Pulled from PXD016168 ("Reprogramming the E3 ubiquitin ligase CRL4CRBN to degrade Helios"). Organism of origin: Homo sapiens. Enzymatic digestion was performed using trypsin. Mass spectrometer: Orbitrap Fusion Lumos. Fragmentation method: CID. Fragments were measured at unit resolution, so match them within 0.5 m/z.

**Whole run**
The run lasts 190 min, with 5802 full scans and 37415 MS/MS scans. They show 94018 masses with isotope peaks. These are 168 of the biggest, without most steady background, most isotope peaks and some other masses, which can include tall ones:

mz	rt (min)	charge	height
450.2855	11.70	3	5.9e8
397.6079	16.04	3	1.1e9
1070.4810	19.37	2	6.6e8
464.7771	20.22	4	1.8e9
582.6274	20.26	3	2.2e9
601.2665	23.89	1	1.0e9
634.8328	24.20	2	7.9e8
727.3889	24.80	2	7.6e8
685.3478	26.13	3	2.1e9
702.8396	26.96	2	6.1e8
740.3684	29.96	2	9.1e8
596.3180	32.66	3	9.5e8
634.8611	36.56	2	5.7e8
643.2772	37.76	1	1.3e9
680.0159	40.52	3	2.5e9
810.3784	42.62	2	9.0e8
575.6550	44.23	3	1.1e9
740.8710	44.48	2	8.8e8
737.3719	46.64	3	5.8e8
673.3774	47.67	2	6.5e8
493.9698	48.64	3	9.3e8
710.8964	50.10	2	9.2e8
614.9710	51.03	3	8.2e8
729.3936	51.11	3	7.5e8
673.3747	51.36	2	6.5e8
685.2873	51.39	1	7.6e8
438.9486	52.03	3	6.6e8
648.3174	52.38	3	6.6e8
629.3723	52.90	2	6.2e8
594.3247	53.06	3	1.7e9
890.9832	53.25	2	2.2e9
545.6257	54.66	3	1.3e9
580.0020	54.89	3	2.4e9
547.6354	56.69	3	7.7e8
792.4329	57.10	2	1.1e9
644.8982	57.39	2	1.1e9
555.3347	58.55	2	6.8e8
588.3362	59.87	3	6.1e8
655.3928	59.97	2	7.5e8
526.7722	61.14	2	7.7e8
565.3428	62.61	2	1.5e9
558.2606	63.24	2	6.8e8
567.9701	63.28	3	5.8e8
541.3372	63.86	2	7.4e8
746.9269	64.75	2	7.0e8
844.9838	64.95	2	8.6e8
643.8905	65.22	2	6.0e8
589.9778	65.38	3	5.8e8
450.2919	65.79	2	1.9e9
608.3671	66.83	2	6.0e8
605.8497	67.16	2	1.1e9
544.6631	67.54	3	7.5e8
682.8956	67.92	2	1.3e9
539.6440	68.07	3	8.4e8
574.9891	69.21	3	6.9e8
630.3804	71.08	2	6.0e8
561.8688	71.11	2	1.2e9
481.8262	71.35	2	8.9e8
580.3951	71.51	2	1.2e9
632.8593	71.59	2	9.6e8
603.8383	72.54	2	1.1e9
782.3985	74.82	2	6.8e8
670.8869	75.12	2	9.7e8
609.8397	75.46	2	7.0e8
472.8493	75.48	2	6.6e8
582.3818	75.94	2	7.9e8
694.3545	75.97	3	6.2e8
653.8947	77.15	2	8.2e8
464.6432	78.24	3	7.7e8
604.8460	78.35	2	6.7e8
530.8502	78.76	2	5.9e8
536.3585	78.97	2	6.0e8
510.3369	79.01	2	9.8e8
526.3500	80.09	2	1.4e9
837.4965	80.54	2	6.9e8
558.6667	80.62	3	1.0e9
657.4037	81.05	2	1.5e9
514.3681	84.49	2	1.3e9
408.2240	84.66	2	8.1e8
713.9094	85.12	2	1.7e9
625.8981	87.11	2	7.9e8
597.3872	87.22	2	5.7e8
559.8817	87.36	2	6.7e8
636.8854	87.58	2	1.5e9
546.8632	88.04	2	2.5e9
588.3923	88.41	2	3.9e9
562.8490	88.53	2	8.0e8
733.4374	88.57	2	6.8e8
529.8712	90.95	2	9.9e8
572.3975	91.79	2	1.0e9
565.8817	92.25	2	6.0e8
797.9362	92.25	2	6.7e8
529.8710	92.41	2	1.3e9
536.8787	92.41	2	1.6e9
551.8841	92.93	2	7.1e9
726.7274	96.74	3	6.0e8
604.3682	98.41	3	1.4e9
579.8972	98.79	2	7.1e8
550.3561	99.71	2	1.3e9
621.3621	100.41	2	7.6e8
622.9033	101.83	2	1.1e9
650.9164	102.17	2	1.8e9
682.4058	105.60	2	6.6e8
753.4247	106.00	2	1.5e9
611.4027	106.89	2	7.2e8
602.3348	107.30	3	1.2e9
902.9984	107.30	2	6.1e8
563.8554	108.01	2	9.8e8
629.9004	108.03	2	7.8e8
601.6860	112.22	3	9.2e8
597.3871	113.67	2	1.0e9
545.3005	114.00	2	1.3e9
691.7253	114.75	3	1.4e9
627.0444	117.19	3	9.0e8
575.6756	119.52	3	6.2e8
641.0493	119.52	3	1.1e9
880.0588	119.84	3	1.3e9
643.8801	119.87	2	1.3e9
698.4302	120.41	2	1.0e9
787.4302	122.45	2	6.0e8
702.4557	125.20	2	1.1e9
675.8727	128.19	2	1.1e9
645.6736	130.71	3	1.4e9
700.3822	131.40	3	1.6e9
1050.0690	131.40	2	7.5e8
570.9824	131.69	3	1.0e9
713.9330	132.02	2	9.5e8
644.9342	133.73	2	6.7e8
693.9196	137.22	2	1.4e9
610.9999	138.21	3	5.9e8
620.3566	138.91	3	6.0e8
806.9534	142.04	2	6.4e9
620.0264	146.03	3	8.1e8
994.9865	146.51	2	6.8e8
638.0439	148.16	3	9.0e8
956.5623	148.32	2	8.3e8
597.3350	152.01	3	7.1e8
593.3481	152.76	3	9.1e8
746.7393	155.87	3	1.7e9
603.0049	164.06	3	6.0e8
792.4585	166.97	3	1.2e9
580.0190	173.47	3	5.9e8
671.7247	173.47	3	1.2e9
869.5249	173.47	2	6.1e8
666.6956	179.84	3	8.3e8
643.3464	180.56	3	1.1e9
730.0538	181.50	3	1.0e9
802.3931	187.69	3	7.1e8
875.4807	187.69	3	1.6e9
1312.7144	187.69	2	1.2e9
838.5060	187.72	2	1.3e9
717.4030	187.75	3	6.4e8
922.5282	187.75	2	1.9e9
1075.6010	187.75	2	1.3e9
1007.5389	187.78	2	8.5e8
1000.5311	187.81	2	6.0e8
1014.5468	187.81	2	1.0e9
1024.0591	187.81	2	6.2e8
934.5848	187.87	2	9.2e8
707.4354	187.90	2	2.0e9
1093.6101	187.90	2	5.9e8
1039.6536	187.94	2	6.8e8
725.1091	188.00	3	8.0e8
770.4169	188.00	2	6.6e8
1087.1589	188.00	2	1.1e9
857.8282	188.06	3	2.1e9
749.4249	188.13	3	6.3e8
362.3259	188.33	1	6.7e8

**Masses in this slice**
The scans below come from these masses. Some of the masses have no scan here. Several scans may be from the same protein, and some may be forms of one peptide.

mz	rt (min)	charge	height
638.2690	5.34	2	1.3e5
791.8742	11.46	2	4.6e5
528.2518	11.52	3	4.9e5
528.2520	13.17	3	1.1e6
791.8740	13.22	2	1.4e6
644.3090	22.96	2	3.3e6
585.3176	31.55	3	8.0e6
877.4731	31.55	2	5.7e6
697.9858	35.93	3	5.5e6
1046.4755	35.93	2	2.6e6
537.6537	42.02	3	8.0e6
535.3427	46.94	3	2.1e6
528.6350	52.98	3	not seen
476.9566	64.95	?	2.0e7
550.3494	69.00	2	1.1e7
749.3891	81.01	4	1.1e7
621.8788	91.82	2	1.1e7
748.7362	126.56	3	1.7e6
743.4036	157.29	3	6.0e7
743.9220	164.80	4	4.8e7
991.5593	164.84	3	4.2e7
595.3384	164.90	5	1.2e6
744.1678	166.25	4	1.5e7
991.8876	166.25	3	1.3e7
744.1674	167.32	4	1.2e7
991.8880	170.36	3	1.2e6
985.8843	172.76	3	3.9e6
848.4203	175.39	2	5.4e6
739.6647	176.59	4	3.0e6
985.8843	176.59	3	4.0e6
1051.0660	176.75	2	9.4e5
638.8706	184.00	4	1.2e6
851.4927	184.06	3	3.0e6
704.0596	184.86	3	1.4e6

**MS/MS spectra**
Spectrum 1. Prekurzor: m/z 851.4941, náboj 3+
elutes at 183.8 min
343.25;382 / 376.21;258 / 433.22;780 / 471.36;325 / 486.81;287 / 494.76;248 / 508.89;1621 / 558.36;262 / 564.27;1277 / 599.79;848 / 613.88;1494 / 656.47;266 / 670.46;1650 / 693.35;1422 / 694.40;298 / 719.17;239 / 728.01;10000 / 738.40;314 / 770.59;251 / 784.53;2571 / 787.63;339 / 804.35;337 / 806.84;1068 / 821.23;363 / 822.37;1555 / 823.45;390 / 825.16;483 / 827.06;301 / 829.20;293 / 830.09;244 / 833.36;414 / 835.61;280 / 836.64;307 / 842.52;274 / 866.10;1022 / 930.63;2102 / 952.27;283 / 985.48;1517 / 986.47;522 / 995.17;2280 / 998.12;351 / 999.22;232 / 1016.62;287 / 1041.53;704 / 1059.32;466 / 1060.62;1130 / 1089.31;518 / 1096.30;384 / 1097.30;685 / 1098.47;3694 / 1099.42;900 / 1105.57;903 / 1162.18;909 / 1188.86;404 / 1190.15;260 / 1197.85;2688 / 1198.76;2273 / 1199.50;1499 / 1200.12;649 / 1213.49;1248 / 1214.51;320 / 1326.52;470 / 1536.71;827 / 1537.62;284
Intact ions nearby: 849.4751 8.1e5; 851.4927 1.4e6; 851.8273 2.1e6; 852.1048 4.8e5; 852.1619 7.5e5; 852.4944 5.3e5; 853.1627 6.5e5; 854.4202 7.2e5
First choice: [TMT6plex]-LQSTK[TMT6plex]PIIDLYEEMGK[TMT6plex]
Conf.: 0.99
Competing matches: none close
Peak assignments: 343.25 b1; 376.21 y1; 433.22 y2; 471.36 b2; 508.89 b5 2+; 558.36 b3; 564.27 y3; 613.88 b7 2+; 670.46 b8 2+; 693.35 y4; 694.40 y4 M+1; 728.01 b9 2+; 784.53 b10 2+; 804.35 y5-H2O; 822.37 y5; 823.45 y5 M+1; 866.10 b11 2+; 930.63 b12 2+; 985.48 y6; 986.47 y6 M+1; 995.17 b13 2+; 998.12 y13 2+; 1016.62 b5; 1041.53 y14 2+; 1060.62 b14 2+; 1098.47 y7; 1099.42 y7 M+1; 1105.57 y15 2+; 1213.49 y8; 1214.51 y8 M+1; 1326.52 y9; 1536.71 y11; 1537.62 y11 M+1

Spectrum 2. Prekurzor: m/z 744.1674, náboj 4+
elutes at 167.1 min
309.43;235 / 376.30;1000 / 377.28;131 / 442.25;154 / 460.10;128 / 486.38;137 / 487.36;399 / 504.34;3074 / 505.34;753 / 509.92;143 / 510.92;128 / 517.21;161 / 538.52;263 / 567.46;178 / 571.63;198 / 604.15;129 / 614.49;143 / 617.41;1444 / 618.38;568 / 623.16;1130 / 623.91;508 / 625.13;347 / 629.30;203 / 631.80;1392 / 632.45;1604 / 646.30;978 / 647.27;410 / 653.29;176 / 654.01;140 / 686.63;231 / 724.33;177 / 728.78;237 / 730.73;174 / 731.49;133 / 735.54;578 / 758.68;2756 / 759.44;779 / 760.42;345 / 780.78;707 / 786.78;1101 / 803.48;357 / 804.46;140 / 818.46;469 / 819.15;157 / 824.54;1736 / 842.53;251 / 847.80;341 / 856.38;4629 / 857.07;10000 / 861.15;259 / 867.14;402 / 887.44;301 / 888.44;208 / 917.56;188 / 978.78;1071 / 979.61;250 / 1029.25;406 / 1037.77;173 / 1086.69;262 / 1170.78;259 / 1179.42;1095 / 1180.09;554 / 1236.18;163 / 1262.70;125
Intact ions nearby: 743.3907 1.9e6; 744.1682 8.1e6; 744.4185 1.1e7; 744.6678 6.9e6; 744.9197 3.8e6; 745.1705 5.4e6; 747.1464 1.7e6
First choice: [TMT6plex]-VIPSQEHLN[Deamidated]GPLPVPFTNGEIQK[TMT6plex]
Conf.: 0.90
Competing matches: none close
Peak assignments: 309.43 y3 2+; 376.30 y1; 377.28 y1 M+1; 487.36 y2-NH3; 504.34 y2; 505.34 y2 M+1; 617.41 y3; 618.38 y3 M+1; 631.80 y9 2+; 758.68 b12 2+; 786.78 y12 2+; 803.48 y5; 804.46 y5 M+1; 856.38 b14 2+; 978.78 b16 2+; 1029.25 b17 2+; 1179.42 b20 2+

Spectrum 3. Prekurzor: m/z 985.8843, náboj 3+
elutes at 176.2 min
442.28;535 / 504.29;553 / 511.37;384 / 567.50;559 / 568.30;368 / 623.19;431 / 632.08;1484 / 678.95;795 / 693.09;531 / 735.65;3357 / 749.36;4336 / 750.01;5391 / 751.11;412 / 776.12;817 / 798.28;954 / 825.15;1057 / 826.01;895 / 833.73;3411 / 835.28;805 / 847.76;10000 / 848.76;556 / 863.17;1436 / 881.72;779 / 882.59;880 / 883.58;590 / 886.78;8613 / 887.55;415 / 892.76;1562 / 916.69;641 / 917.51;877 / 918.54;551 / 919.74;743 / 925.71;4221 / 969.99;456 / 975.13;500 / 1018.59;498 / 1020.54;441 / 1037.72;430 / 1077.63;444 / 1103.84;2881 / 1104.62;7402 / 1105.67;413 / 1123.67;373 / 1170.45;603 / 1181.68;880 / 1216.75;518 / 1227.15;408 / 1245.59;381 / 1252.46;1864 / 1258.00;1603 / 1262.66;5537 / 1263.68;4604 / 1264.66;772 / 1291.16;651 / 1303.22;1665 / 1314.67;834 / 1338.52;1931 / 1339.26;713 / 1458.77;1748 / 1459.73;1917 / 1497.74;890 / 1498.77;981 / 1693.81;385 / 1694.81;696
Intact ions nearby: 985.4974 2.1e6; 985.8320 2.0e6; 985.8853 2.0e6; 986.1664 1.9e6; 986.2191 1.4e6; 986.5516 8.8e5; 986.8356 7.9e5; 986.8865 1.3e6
Against scan 2, this peptide measures about 18.01 Da lighter. Recurring here: scan 2's y2 and y9 2+. Moved by the same mass, divided by the ion's charge: scan 2's b12 2+ to 749.36, b14 2+ to 847.76.
First choice: [TMT6plex]-VIPSQEHLN[Ammonia-loss]GPLPVPFTNGEIQK[TMT6plex]
Conf.: 0.85
Competing matches: anything else 0.15
Peak assignments: 442.28 b2; 504.29 y2; 511.37 a3; 567.50 b8 2+; 632.08 y9 2+; 693.09 b11 2+; 749.36 b12 2+; 798.28 b13 2+; 835.28 y13 2+; 847.76 b14 2+; 863.17 y14 2+; 917.51 y6; 918.54 y6 M+1; 1018.59 y7; 1020.54 b7; 1245.59 y9-NH3; 1258.00 y21 2+; 1262.66 y9; 1263.68 y9 M+1; 1314.67 y22 2+; 1458.77 y11; 1459.73 y11 M+1; 1497.74 b12; 1498.77 b12 M+1; 1693.81 b14

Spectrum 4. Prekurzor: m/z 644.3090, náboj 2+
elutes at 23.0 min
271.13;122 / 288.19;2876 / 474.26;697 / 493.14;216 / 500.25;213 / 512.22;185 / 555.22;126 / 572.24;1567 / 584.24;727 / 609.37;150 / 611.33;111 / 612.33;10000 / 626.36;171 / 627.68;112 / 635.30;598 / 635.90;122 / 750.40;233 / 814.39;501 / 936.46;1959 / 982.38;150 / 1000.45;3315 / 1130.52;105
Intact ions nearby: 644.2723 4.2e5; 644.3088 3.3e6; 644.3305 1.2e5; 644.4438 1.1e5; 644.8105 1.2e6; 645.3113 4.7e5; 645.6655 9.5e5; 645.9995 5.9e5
First choice: [TMT6plex]-EDYM[Oxidation]TDLR
Conf.: 0.90
Competing matches: none close
Peak assignments: 288.19 y2; 474.26 b2; 609.37 a3; 635.30 precursor-H2O 2+; 814.39 y6; 982.38 b6-H2O; 1000.45 b6

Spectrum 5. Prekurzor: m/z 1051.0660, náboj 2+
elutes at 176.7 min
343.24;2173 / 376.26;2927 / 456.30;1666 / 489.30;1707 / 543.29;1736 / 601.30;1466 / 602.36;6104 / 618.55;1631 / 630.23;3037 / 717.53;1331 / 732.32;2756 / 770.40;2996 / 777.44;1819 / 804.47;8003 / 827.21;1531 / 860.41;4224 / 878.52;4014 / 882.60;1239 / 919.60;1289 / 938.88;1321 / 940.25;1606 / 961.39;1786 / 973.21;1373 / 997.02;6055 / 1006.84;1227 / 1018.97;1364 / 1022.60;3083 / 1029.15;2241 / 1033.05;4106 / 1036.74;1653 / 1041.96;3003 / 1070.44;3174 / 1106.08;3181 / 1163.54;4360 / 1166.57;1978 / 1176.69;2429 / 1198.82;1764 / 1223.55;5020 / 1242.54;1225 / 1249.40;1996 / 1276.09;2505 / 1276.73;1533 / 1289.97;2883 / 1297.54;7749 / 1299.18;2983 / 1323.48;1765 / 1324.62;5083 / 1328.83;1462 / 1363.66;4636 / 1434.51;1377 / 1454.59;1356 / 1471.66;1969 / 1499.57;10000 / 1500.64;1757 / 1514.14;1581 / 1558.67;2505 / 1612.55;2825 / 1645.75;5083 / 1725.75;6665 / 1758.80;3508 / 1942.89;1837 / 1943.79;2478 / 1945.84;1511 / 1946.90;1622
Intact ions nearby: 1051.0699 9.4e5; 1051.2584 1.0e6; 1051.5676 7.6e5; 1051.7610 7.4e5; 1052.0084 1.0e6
First choice: [TMT6plex]-LLSSFTGSC[Carbamidomethyl]DSDLLK[TMT6plex]
Conf.: 0.99
Competing matches: none close
Peak assignments: 343.24 b1; 376.26 y1; 456.30 b2; 489.30 y2; 543.29 b3; 602.36 y3; 630.23 b4; 717.53 y4; 777.44 b5; 804.47 y5; 860.41 b6-H2O; 878.52 b6; 919.60 y6; 1022.60 b8; 1041.96 precursor-H2O 2+; 1166.57 y8; 1223.55 y9; 1297.54 b10; 1324.62 y10; 1454.59 y11-NH3; 1471.66 y11; 1499.57 b12; 1500.64 b12 M+1; 1558.67 y12; 1645.75 y13; 1725.75 b14; 1758.80 y14

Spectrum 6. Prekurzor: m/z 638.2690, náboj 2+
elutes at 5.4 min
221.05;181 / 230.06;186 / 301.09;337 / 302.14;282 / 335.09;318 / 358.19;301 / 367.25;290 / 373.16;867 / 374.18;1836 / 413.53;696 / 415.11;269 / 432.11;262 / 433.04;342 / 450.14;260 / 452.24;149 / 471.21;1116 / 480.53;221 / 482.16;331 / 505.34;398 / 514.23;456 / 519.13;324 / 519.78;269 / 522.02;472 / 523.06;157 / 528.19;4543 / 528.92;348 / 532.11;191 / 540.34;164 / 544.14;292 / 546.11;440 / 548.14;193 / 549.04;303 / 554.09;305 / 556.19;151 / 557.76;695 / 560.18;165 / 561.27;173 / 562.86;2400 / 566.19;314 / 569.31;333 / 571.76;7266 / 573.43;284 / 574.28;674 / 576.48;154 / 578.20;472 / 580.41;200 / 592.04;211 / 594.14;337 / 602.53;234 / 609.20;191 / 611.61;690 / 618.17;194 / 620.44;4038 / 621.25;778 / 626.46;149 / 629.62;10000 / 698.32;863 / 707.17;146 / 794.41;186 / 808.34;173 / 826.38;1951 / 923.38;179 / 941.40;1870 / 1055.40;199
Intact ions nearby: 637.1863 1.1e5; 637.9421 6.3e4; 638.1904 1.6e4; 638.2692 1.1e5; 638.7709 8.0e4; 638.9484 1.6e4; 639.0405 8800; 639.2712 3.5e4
First choice: [TMT6plex]-HDSEQDNSD
Conf.: 0.99
Competing matches: none close
Peak assignments: 335.09 y3; 367.25 b1; 432.11 y4-H2O; 433.04 y4-NH3; 450.14 y4; 471.21 b6 2+; 482.16 b2; 528.19 b7 2+; 562.86 b8-H2O 2+; 569.31 b3; 571.76 b8 2+; 578.20 y5; 629.62 precursor-H2O 2+; 698.32 b4; 826.38 b5; 941.40 b6

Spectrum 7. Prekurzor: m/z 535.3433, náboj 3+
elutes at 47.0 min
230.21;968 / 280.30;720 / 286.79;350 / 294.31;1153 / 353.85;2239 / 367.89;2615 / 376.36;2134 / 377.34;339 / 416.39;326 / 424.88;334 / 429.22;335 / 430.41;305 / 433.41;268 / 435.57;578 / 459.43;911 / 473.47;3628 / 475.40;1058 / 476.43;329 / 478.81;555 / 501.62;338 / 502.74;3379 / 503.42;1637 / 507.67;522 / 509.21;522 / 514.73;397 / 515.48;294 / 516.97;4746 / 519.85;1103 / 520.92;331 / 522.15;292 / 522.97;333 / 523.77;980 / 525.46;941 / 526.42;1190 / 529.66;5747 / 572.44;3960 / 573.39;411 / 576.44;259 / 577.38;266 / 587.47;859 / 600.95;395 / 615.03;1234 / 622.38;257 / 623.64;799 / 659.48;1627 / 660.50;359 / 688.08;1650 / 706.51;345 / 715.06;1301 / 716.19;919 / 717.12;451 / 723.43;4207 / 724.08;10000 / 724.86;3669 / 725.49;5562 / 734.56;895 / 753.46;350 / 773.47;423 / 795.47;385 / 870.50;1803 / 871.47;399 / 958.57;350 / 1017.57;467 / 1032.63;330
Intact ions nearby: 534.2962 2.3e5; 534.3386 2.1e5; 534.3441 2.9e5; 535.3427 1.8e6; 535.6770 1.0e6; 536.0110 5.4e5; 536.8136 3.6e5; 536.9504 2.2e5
First choice: [TMT6plex]-K[TMT6plex]FPNSPVK[TMT6plex]
Conf.: 0.99
Competing matches: none close
Peak assignments: 286.79 y3 2+; 294.31 b1 2+; 367.89 b2 2+; 376.36 y1; 377.34 y1 M+1; 416.39 b3 2+; 473.47 b4 2+; 475.40 y2; 476.43 y2 M+1; 516.97 b5 2+; 529.66 precursor-H2O 3+; 572.44 y3; 573.39 y3 M+1; 587.47 b1; 615.03 b7 2+; 659.48 y4; 660.50 y4 M+1; 706.51 a2; 734.56 b2; 773.47 y5; 870.50 y6; 871.47 y6 M+1; 1017.57 y7; 1032.63 b5

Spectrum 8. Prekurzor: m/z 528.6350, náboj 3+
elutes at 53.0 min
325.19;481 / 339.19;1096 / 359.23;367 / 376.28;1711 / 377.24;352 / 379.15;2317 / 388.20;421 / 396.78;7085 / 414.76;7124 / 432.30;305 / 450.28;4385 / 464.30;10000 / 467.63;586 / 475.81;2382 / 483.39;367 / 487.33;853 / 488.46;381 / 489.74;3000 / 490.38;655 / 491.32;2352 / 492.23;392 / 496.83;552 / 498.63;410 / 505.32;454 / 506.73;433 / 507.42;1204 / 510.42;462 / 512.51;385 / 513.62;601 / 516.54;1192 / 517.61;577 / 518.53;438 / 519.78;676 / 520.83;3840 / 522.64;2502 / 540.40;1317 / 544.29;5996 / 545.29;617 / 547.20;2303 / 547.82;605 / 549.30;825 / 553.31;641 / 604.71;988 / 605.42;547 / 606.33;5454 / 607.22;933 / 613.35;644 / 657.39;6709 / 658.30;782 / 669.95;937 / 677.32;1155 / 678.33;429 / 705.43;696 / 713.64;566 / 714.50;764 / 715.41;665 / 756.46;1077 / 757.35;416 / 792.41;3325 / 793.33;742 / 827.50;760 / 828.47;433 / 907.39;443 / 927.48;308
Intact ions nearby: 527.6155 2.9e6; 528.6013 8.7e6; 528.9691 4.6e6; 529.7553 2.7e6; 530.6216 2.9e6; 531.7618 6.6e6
First choice: [TMT6plex]-HSVGM[Oxidation]AVLGQLAR
Conf.: 0.99
Competing matches: none close
Peak assignments: 339.19 a1; 359.23 y3; 379.15 b5 2+ or y7 2+; 414.76 b6 2+ or y8 2+; 464.30 b7 2+; 487.33 y4; 488.46 y4 M+1; 516.54 y10 2+; 520.83 b8 2+; 522.64 precursor-H2O 3+; 540.40 b9-H2O 2+; 544.29 y5; 545.29 y5 M+1; 549.30 b9 2+; 553.31 b3; 604.71 b10-H2O 2+ or b10-NH3 2+; 613.35 b10 2+; 657.39 y6; 658.30 y6 M+1; 669.95 b11 2+; 705.43 b12 2+; 756.46 y7; 827.50 y8; 927.48 b7

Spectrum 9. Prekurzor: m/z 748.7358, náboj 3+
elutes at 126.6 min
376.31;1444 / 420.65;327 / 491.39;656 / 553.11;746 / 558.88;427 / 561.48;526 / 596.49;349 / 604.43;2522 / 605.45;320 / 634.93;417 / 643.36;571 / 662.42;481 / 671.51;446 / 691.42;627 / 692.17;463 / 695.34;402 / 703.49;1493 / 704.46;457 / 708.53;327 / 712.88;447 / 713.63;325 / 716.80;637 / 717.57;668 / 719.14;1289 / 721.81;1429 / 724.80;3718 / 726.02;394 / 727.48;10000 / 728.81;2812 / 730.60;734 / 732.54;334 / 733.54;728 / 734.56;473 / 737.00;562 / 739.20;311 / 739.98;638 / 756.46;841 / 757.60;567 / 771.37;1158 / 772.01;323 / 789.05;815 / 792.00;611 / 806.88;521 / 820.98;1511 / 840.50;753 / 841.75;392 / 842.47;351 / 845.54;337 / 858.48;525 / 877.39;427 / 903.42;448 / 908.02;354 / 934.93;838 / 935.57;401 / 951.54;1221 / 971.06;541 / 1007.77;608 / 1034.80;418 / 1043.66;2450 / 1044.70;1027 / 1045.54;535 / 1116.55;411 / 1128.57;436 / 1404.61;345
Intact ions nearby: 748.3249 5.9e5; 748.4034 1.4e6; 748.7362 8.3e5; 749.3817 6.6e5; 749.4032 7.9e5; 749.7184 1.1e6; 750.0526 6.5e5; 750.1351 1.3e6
First choice: [TMT6plex]-GLNELM[Oxidation]NVC[Carbamidomethyl]QHVLDK[TMT6plex]
Conf.: 0.99
Competing matches: none close
Peak assignments: 376.31 y1; 491.39 y2; 558.88 b8 2+; 604.43 y3; 643.36 b4; 671.51 y9 2+; 703.49 y4; 704.46 y4 M+1; 756.46 b5; 771.37 b11 2+; 820.98 b12 2+; 840.50 y5; 877.39 b13 2+; 903.42 b6; 934.93 b14 2+; 951.54 y6-NH3; 1116.55 b8; 1128.57 y7

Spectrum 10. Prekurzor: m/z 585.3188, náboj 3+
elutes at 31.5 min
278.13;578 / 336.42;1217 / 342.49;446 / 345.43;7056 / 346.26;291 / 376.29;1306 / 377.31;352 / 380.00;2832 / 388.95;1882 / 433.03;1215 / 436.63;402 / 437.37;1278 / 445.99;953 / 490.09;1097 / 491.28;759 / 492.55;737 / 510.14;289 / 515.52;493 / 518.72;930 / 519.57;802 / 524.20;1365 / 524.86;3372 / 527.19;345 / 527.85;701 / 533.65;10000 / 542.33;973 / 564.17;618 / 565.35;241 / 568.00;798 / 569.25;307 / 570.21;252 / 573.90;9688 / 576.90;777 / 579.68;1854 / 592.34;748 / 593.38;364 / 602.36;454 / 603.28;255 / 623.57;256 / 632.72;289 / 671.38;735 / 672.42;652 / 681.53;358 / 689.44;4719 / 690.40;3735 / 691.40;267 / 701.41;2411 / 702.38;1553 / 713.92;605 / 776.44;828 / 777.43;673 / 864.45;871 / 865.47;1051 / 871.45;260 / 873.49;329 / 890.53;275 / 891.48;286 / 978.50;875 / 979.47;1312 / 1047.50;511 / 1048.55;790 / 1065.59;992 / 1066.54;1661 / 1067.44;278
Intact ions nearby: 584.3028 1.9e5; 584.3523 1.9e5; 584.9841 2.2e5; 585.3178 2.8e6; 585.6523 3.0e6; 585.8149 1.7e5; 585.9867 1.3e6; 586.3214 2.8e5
First choice: [TMT6plex]-SSPTVYNSPTDK[TMT6plex]
Conf.: 0.99
Competing matches: none close
Peak assignments: 345.43 y4 2+; 376.29 y1; 377.31 y1 M+1; 388.95 y5 2+; 433.03 b6 2+; 445.99 y6 2+; 490.09 b7 2+; 524.20 b8-H2O 2+; 527.19 y7 2+; 533.65 b8 2+; 576.90 y8 2+; 579.68 precursor-H2O 3+; 592.34 y3; 593.38 y3 M+1; 602.36 b4; 671.38 y4-H2O; 689.44 y4; 701.41 b5; 776.44 y5; 864.45 b6; 873.49 y6-NH3; 890.53 y6; 978.50 b7; 1047.50 b8-H2O; 1048.55 b8-NH3; 1065.59 b8

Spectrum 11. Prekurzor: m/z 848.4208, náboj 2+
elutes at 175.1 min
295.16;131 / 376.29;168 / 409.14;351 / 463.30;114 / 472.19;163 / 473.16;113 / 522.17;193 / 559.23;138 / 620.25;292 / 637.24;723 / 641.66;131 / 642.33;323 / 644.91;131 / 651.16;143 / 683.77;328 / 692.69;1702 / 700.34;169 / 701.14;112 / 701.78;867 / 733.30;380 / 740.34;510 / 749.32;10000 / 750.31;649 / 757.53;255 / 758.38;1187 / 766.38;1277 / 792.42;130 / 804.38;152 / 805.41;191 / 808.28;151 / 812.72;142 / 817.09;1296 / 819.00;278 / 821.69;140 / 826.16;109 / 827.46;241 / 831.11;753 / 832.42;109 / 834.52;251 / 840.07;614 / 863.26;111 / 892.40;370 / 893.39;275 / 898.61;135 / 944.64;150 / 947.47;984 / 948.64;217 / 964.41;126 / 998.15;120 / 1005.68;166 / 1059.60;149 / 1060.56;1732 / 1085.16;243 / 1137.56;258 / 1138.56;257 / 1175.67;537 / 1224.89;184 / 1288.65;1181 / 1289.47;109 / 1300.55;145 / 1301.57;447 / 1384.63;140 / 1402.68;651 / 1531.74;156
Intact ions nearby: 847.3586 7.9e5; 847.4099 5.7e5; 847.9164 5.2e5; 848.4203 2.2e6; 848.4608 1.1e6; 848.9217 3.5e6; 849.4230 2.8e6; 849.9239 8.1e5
First choice: [TMT6plex]-IEFDSASGTYTLY
Conf.: 0.75
Competing matches: anything else 0.25
Peak assignments: 642.33 y5-H2O; 892.40 b6; 1137.56 b9

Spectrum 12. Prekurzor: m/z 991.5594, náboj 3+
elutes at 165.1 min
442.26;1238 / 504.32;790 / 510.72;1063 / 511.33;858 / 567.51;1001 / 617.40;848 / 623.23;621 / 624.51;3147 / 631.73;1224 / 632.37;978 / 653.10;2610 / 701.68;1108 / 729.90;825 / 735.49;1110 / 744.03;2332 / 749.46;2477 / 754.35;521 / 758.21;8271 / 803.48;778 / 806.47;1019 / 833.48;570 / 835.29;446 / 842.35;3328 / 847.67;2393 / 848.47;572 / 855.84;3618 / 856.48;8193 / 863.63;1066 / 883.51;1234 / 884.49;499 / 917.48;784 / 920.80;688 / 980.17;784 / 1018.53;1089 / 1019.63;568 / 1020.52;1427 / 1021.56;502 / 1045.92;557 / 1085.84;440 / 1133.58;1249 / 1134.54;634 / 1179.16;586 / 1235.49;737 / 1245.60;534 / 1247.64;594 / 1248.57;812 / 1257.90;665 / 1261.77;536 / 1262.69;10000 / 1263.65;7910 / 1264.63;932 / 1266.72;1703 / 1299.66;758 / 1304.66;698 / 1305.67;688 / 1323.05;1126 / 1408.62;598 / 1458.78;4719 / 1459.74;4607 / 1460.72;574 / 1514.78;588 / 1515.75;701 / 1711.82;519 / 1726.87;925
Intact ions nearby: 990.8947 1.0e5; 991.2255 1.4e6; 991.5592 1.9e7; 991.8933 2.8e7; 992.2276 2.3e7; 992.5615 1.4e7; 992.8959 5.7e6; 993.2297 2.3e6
Compared with scan 2, this peptide measures about 0.98 Da lighter. The peaks in common include that scan's b12 2+, b14 2+, y2, y3, y5 and y9 2+.
First choice: [TMT6plex]-VIPSQEHLNGPLPVPFTNGEIQK[TMT6plex]
Conf.: 0.99
Competing matches: none close
Peak assignments: 442.26 b2; 504.32 y2; 510.72 b7 2+; 511.33 a3; 567.51 b8 2+; 617.40 y3; 624.51 b9 2+; 631.73 y9 2+; 653.10 b10 2+; 701.68 b11 2+; 729.90 y11 2+; 754.35 b5; 758.21 b12 2+; 803.48 y5; 806.47 b13 2+; 856.48 b14 2+; 863.63 y14 2+; 883.51 b6; 884.49 b6 M+1; 917.48 y6; 1018.53 y7; 1020.52 b7; 1021.56 b7 M+1; 1085.84 b18 2+; 1133.58 b8; 1134.54 b8 M+1; 1245.60 y9-NH3; 1247.64 b9; 1262.69 y9; 1263.65 y9 M+1; 1299.66 b22 2+; 1304.66 b10; 1305.67 b10 M+1; 1323.05 y22 2+; 1458.78 y11; 1459.74 y11 M+1; 1514.78 b12

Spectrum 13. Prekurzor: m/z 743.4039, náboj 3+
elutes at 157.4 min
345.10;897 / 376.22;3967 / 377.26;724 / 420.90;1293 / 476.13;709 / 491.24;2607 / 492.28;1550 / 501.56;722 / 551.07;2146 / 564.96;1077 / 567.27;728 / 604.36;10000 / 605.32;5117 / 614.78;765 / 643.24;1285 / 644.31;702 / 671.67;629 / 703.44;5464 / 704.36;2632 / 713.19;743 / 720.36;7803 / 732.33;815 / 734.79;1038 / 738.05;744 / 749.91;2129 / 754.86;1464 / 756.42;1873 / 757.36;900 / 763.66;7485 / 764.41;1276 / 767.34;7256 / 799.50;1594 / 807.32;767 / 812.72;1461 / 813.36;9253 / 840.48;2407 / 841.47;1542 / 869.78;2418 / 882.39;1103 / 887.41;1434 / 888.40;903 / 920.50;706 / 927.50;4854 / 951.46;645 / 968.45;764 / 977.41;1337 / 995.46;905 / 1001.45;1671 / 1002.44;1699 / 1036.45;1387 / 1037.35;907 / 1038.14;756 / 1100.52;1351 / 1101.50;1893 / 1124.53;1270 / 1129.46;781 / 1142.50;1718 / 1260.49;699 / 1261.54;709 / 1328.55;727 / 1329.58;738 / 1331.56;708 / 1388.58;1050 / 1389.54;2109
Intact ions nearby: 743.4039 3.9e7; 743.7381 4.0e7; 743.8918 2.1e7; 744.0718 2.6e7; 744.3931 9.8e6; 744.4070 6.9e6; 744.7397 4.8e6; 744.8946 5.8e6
Against scan 9, the neutral mass is about 16.00 Da lighter. The peaks in common include that scan's b4, b5, y1, y2, y3, y4, y5 and y9 2+. Shifted by that mass, divided by the ion's charge: scan 9's b6 to 887.41, b8 to 1100.52, b8 2+ to 551.07, b11 2+ to 763.66, b12 2+ to 813.36.
First choice: [TMT6plex]-GLNELMNVC[Carbamidomethyl]QHVLDK[TMT6plex]
Conf.: 0.99
Competing matches: none close
Peak assignments: 376.22 y1; 377.26 y1 M+1; 420.90 y5 2+; 491.24 y2; 551.07 b8 2+; 564.96 y7 2+; 604.36 y3; 605.32 y3 M+1; 614.78 y8 2+; 643.24 b4; 644.31 b4 M+1; 671.67 y9 2+; 703.44 y4; 704.36 y4 M+1; 754.86 b11-NH3 2+ or b11-H2O 2+; 756.42 b5; 757.36 b5 M+1; 763.66 b11 2+; 813.36 b12 2+; 840.48 y5; 841.47 y5 M+1; 869.78 b13 2+; 887.41 b6; 888.40 b6 M+1; 951.46 y6-NH3; 968.45 y6; 1001.45 b7; 1100.52 b8; 1260.49 b9; 1388.58 b10

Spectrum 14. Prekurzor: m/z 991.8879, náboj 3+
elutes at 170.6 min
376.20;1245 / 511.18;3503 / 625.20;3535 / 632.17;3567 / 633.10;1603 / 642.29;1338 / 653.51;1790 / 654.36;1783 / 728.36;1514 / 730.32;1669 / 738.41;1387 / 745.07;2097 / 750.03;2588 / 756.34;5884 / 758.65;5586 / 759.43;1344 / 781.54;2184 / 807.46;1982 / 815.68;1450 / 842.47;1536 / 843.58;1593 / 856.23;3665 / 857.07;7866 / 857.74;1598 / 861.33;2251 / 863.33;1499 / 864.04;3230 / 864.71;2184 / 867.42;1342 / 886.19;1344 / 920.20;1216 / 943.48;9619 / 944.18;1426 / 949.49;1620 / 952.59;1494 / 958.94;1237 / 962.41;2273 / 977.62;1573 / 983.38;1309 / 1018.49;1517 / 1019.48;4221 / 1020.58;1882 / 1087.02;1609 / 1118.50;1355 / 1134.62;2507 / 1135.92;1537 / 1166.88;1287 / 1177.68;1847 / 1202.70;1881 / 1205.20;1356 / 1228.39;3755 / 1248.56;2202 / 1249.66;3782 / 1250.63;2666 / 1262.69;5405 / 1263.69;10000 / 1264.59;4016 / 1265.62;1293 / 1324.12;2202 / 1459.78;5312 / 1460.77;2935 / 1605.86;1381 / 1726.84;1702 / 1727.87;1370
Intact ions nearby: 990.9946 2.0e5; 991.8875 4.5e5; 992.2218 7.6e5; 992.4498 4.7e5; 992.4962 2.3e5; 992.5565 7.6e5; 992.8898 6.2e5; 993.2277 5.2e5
Compared with scan 12, the neutral mass is about 0.99 Da heavier. Shared peaks include that scan's b14 2+, y11 2+ and y14 2+.
First choice: [TMT6plex]-VIPSQEHLNGPLPVPFTN[Deamidated]GEIQK[TMT6plex]
Conf.: 0.50
Competing matches: [TMT6plex]-VIPSQEHLN[Deamidated]GPLPVPFTNGEIQK[TMT6plex] 0.25; anything else 0.25
Peak assignments, assuming the first: 376.20 y1; 511.18 a3 or b7 2+; 728.36 y4-H2O; 730.32 y11 2+; 856.23 b14 2+; 864.04 y14 2+; 977.62 y16 2+; 1019.48 y7; 1263.69 y9; 1264.59 y9 M+1; 1459.78 y11; 1460.77 y11 M+1; 1726.84 y14; 1727.87 y14 M+1

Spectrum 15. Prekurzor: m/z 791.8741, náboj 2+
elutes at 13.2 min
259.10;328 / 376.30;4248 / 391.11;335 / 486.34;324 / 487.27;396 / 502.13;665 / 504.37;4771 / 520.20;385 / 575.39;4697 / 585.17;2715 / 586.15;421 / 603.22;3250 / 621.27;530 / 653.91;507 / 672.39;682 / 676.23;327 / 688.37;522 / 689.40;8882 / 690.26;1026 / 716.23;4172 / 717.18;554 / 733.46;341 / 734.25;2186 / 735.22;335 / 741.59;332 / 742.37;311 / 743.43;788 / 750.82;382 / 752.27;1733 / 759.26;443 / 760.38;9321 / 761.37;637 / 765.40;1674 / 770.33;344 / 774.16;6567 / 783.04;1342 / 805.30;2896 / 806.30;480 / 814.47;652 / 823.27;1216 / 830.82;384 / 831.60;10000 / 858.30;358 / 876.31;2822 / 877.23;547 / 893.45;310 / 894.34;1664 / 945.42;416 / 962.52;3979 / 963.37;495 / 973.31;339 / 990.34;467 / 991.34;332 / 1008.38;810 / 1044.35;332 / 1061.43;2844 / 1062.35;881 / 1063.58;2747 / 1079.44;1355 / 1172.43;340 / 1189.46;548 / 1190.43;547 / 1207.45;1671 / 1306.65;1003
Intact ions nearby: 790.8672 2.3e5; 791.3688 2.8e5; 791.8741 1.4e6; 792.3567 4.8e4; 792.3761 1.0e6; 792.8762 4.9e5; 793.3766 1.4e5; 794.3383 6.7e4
First choice: EM[Oxidation]DQTMAANAQK[TMT6plex]
Conf.: 0.99
Competing matches: none close
Peak assignments: 259.10 b2-H2O; 376.30 y1; 486.34 y2-H2O; 487.27 y2-NH3; 502.13 b4-H2O; 504.37 y2; 520.20 b4; 575.39 y3; 603.22 b5-H2O; 621.27 b5; 653.91 y10 2+; 672.39 y4-NH3; 689.40 y4; 690.26 y4 M+1; 734.25 b6-H2O; 743.43 y5-NH3; 752.27 b6; 760.38 y5; 761.37 y5 M+1; 783.04 precursor-H2O 2+; 805.30 b7-H2O; 814.47 y6-NH3; 823.27 b7; 831.60 y6; 876.31 b8-H2O; 894.34 b8; 945.42 y7-NH3; 962.52 y7; 963.37 y7 M+1; 990.34 b9-H2O; 1008.38 b9; 1061.43 b10-H2O; 1063.58 y8; 1079.44 b10; 1189.46 b11-H2O; 1207.45 b11; 1306.65 y10

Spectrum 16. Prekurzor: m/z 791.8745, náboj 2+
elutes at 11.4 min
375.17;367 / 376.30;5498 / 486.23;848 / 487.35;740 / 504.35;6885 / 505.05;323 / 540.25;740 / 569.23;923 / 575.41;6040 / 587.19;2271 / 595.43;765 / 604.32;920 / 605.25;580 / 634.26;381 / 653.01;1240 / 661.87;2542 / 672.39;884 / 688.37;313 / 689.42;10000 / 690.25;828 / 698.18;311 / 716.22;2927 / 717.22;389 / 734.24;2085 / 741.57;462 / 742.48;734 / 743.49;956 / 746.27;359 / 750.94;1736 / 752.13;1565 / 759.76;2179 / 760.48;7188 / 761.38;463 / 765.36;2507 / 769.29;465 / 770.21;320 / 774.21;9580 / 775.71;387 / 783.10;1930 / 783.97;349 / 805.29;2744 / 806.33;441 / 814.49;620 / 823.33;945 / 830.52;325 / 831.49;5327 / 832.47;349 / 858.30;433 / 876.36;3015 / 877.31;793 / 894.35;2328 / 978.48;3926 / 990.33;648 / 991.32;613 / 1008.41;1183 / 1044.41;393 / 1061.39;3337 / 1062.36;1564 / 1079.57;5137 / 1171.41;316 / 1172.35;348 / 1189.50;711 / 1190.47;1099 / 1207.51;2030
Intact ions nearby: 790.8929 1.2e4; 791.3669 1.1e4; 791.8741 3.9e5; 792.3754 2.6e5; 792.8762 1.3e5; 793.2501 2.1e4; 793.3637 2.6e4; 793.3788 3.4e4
Same precursor as scan 15, but 2 min earlier. A modification may sit on another residue here, which would move the fragments between the two sites. Shared peaks include that scan's b9, b11, y1, y2, y3, y4, y5 and y6.
First choice: EMDQTM[Oxidation]AANAQK[TMT6plex]
Conf.: 0.98
Competing matches: none close
Peak assignments: 376.30 y1; 486.23 b4-H2O; 504.35 y2; 575.41 y3; 587.19 b5-H2O; 604.32 y9 2+; 605.25 b5; 653.01 y10-H2O 2+; 661.87 y10 2+; 672.39 y4-NH3; 689.42 y4; 690.25 y4 M+1; 734.24 b6-H2O; 742.48 y5-H2O; 743.49 y5-NH3; 760.48 y5; 761.38 y5 M+1; 783.10 precursor-H2O 2+; 805.29 b7-H2O; 814.49 y6-NH3; 823.33 b7; 831.49 y6; 832.47 y6 M+1; 876.36 b8-H2O; 894.35 b8; 978.48 y7; 990.33 b9-H2O; 1008.41 b9; 1061.39 b10-H2O; 1079.57 y8; 1189.50 b11-H2O; 1190.47 b11-NH3; 1207.51 b11

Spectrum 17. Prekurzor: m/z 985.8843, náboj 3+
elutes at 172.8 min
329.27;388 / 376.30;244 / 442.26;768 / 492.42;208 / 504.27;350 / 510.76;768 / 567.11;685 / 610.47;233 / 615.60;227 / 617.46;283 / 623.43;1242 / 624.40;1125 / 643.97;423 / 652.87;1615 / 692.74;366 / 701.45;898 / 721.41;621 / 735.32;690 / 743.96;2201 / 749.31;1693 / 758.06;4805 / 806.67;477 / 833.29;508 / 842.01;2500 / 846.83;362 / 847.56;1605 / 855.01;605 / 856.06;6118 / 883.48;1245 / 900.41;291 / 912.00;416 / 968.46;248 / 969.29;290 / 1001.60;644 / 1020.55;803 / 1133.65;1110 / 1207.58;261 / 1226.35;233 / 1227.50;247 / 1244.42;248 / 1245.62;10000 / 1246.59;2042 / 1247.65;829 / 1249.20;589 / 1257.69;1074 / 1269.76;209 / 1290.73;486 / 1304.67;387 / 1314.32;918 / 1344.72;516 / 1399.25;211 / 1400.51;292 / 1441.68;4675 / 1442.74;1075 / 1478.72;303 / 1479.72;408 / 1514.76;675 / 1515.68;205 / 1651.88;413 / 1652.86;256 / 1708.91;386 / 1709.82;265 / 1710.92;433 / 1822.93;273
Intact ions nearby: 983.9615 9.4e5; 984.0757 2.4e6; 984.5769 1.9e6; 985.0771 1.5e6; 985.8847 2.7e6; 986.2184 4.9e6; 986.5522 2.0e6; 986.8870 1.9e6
Same precursor as scan 3, but 3 min earlier. A modification may sit on another residue here, which would move the fragments between the two sites. Shared peaks include scan 3's b2, b7, y2, y21 2+ and y22 2+.
First choice: [TMT6plex]-VIPSQEHLNGPLPVPFTN[Ammonia-loss]GEIQK[TMT6plex]
Conf.: 0.70
Competing matches: anything else 0.30
Peak assignments: 329.27 b1; 376.30 y1; 442.26 b2; 504.27 y2; 510.76 b7 2+; 617.46 y3; 623.43 y9 2+; 652.87 b10 2+; 701.45 b11 2+; 721.41 y11 2+; 749.31 b12-H2O 2+ or b12-NH3 2+; 758.06 b12 2+; 855.01 y14 2+; 856.06 b14 2+; 883.48 b6; 900.41 y6; 912.00 y15 2+; 968.46 y16 2+; 1001.60 y7; 1020.55 b7; 1133.65 b8; 1245.62 y9; 1246.59 y9 M+1; 1257.69 y21 2+; 1290.73 b22 2+; 1304.67 b10; 1314.32 y22 2+; 1344.72 y10; 1441.68 y11; 1442.74 y11 M+1; 1514.76 b12; 1515.68 b12 M+1; 1651.88 y13; 1652.86 y13 M+1; 1708.91 y14; 1709.82 y14 M+1; 1710.92 b14; 1822.93 y15

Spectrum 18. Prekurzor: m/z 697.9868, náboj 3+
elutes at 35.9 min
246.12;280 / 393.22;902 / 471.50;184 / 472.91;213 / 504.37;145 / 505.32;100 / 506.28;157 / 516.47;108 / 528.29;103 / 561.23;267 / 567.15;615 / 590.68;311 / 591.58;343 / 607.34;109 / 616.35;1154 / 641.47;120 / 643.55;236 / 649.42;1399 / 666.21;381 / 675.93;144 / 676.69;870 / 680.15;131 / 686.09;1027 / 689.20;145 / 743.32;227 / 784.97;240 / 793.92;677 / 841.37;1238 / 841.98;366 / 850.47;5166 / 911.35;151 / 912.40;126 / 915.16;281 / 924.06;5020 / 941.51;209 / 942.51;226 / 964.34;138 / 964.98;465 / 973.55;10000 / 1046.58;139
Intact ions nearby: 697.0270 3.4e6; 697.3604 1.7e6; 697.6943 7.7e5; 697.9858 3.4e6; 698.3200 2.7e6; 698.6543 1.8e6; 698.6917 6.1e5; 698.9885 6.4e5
First choice: [TMT6plex]-HDSEQDNSDNNTIFVQ
Conf.: 0.99
Competing matches: none close
Peak assignments: 246.12 y2; 393.22 y3; 686.09 b10 2+; 743.32 b11 2+; 784.97 b12-H2O 2+; 793.92 b12 2+; 841.37 b13-H2O 2+; 850.47 b13 2+; 915.16 b14-H2O 2+; 924.06 b14 2+; 941.51 b6; 973.55 b15 2+

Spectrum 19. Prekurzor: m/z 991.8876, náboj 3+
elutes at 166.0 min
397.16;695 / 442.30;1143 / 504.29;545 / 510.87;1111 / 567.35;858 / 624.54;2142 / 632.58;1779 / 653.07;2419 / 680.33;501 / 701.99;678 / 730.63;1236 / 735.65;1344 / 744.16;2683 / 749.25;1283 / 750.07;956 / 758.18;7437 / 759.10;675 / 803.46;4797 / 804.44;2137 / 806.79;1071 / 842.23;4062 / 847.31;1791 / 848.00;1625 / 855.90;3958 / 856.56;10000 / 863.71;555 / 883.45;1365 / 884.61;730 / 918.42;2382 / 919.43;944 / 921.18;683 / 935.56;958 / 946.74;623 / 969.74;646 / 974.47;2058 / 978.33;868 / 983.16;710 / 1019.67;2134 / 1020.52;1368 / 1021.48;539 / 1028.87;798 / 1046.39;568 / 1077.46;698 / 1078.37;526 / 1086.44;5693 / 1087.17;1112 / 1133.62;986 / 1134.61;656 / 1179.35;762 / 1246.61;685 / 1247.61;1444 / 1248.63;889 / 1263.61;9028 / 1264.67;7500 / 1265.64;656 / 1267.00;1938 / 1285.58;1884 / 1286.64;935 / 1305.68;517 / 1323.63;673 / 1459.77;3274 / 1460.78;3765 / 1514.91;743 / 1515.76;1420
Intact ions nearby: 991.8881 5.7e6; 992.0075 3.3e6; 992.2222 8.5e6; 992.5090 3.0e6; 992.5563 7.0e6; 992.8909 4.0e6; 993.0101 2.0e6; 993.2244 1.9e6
The same neutral mass as scan 2, at another charge. A modification may sit on another residue here, which would move the fragments between the two sites. Shared peaks include scan 2's b12 2+, b14 2+, b16 2+, b20 2+, y2 and y5.
First choice: [TMT6plex]-VIPSQEHLNGPLPVPFTN[Deamidated]GEIQK[TMT6plex]
Conf.: 0.98
Competing matches: none close
Peak assignments: 442.30 b2; 504.29 y2; 510.87 b7 2+; 567.35 b8 2+; 624.54 b9 2+; 632.58 y9 2+; 653.07 b10 2+; 730.63 y11 2+; 758.18 b12 2+; 803.46 y5; 804.44 y5 M+1; 855.90 b14 2+; 883.45 b6; 884.61 b6 M+1; 918.42 y6; 919.43 y6 M+1; 921.18 y15 2+; 978.33 b16 2+; 1019.67 b17-H2O 2+ or y7; 1086.44 b18 2+; 1133.62 b8; 1134.61 b8 M+1; 1179.35 b20 2+; 1246.61 y9-NH3; 1247.61 b9; 1248.63 b9 M+1; 1263.61 y9; 1264.67 y9 M+1; 1267.00 y21 2+; 1323.63 y22 2+; 1459.77 y11; 1514.91 b12

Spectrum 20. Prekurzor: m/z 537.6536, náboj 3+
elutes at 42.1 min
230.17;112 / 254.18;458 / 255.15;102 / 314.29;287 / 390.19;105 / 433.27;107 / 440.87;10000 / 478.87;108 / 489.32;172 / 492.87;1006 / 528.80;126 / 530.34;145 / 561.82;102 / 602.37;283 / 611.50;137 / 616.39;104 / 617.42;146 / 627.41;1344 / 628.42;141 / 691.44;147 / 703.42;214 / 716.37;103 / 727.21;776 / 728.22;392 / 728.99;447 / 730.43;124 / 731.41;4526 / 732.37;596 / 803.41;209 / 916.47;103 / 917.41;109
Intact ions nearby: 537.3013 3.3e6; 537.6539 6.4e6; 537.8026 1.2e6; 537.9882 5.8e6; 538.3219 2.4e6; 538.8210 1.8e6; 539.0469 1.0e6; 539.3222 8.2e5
First choice: [TMT6plex]-C[Carbamidomethyl]VLEPRPPGK[TMT6plex]
Conf.: 0.99
Competing matches: none close
Peak assignments: 314.29 y4 2+; 440.87 y6 2+; 492.87 b6 2+; 602.37 b3; 627.41 y4; 628.42 y4 M+1; 703.42 a4; 731.41 b4; 732.37 b4 M+1

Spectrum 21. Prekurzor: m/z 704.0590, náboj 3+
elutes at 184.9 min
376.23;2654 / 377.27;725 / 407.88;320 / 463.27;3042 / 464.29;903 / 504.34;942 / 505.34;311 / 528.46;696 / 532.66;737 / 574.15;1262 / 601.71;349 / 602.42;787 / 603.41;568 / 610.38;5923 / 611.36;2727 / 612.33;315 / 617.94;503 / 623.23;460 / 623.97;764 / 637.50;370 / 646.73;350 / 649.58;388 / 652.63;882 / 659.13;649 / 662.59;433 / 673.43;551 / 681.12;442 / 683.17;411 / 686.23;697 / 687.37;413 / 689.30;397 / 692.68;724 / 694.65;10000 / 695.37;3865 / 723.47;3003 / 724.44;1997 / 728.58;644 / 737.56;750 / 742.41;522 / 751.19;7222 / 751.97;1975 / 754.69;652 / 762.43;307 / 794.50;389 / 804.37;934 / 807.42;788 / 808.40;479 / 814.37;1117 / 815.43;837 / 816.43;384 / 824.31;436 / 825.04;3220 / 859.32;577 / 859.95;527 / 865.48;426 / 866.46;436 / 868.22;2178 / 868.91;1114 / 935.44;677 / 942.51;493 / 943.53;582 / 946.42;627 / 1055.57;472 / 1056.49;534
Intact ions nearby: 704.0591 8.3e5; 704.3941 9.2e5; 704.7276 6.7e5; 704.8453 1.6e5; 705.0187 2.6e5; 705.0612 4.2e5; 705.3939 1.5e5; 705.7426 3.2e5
First choice: [TMT6plex]-EDQVIQLM[Oxidation]NAIFSK[TMT6plex]
Conf.: 0.99
Competing matches: none close
Peak assignments: 376.23 y1; 377.27 y1 M+1; 463.27 y2; 464.29 y2 M+1; 610.38 y3; 611.36 y3 M+1; 694.65 b10 2+; 723.47 y4; 751.19 b11 2+; 794.50 y5; 814.37 b5; 868.22 b13 2+; 942.51 b6

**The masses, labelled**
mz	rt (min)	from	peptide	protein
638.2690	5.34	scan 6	[TMT6plex]-HDSEQDNSD	FUS
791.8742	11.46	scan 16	EMDQTM[Oxidation]AANAQK[TMT6plex]	CMPK1
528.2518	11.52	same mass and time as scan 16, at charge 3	EMDQTM[Oxidation]AANAQK[TMT6plex]	CMPK1
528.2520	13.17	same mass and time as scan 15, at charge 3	EM[Oxidation]DQTMAANAQK[TMT6plex]	CMPK1
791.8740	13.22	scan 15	EM[Oxidation]DQTMAANAQK[TMT6plex]	CMPK1
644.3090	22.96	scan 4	[TMT6plex]-EDYM[Oxidation]TDLR	TMEM209
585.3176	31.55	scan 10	[TMT6plex]-SSPTVYNSPTDK[TMT6plex]	TMEM209
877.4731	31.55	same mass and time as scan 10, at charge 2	[TMT6plex]-SSPTVYNSPTDK[TMT6plex]	TMEM209
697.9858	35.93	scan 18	[TMT6plex]-HDSEQDNSDNNTIFVQ	FUS
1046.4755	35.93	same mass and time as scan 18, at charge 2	[TMT6plex]-HDSEQDNSDNNTIFVQ	FUS
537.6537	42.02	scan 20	[TMT6plex]-C[Carbamidomethyl]VLEPRPPGK[TMT6plex]	PTRH1
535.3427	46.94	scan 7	[TMT6plex]-K[TMT6plex]FPNSPVK[TMT6plex]	TUT4
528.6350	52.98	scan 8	[TMT6plex]-HSVGM[Oxidation]AVLGQLAR	PTRH1
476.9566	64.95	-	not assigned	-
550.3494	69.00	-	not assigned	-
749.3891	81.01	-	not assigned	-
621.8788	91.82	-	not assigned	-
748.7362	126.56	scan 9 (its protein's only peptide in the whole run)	[TMT6plex]-GLNELM[Oxidation]NVC[Carbamidomethyl]QHVLDK[TMT6plex]	POLR1D (rests on one peptide)
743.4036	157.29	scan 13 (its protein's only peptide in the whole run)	[TMT6plex]-GLNELMNVC[Carbamidomethyl]QHVLDK[TMT6plex]	POLR1D (rests on one peptide)
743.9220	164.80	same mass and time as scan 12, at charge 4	[TMT6plex]-VIPSQEHLNGPLPVPFTNGEIQK[TMT6plex]	NHERF1
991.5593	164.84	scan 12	[TMT6plex]-VIPSQEHLNGPLPVPFTNGEIQK[TMT6plex]	NHERF1
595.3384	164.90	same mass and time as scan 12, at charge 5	[TMT6plex]-VIPSQEHLNGPLPVPFTNGEIQK[TMT6plex]	NHERF1
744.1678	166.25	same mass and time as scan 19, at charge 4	[TMT6plex]-VIPSQEHLNGPLPVPFTN[Deamidated]GEIQK[TMT6plex]	NHERF1
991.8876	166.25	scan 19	[TMT6plex]-VIPSQEHLNGPLPVPFTN[Deamidated]GEIQK[TMT6plex]	NHERF1
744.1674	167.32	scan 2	[TMT6plex]-VIPSQEHLN[Deamidated]GPLPVPFTNGEIQK[TMT6plex]	NHERF1
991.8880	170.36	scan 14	[TMT6plex]-VIPSQEHLNGPLPVPFTN[Deamidated]GEIQK[TMT6plex] (uncertain)	NHERF1, if the peptide is right
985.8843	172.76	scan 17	[TMT6plex]-VIPSQEHLNGPLPVPFTN[Ammonia-loss]GEIQK[TMT6plex] (uncertain)	NHERF1, if the peptide is right
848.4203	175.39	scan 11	[TMT6plex]-IEFDSASGTYTLY (uncertain)	RPN2, if the peptide is right
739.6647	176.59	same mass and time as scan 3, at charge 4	[TMT6plex]-VIPSQEHLN[Ammonia-loss]GPLPVPFTNGEIQK[TMT6plex]	NHERF1
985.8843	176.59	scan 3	[TMT6plex]-VIPSQEHLN[Ammonia-loss]GPLPVPFTNGEIQK[TMT6plex]	NHERF1
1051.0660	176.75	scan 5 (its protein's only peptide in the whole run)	[TMT6plex]-LLSSFTGSC[Carbamidomethyl]DSDLLK[TMT6plex]	SETD1B (rests on one peptide)
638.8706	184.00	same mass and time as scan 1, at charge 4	[TMT6plex]-LQSTK[TMT6plex]PIIDLYEEMGK[TMT6plex]	CMPK1
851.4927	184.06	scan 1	[TMT6plex]-LQSTK[TMT6plex]PIIDLYEEMGK[TMT6plex]	CMPK1
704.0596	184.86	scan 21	[TMT6plex]-EDQVIQLM[Oxidation]NAIFSK[TMT6plex]	RPN2

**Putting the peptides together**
- Scans 1, 15 and 16: 2 peptides of UMP-CMP kinase (CMPK1, P30085). These scans cover residues 75-86 and 156-171 of its 196 residues.
- Scans 4 and 10: 2 peptides of Transmembrane protein 209 (TMEM209, Q96SK2). These scans cover residues 221-240 of its 561 residues.
- Scans 6 and 18: 2 peptides of RNA-binding protein FUS (FUS, P35637). These scans cover residues 275-290 of its 526 residues.
- Scans 8 and 20: 2 peptides of Peptidyl-tRNA hydrolase (PTRH1, Q86Y79). These scans cover residues 20-29 and 46-58 of its 214 residues.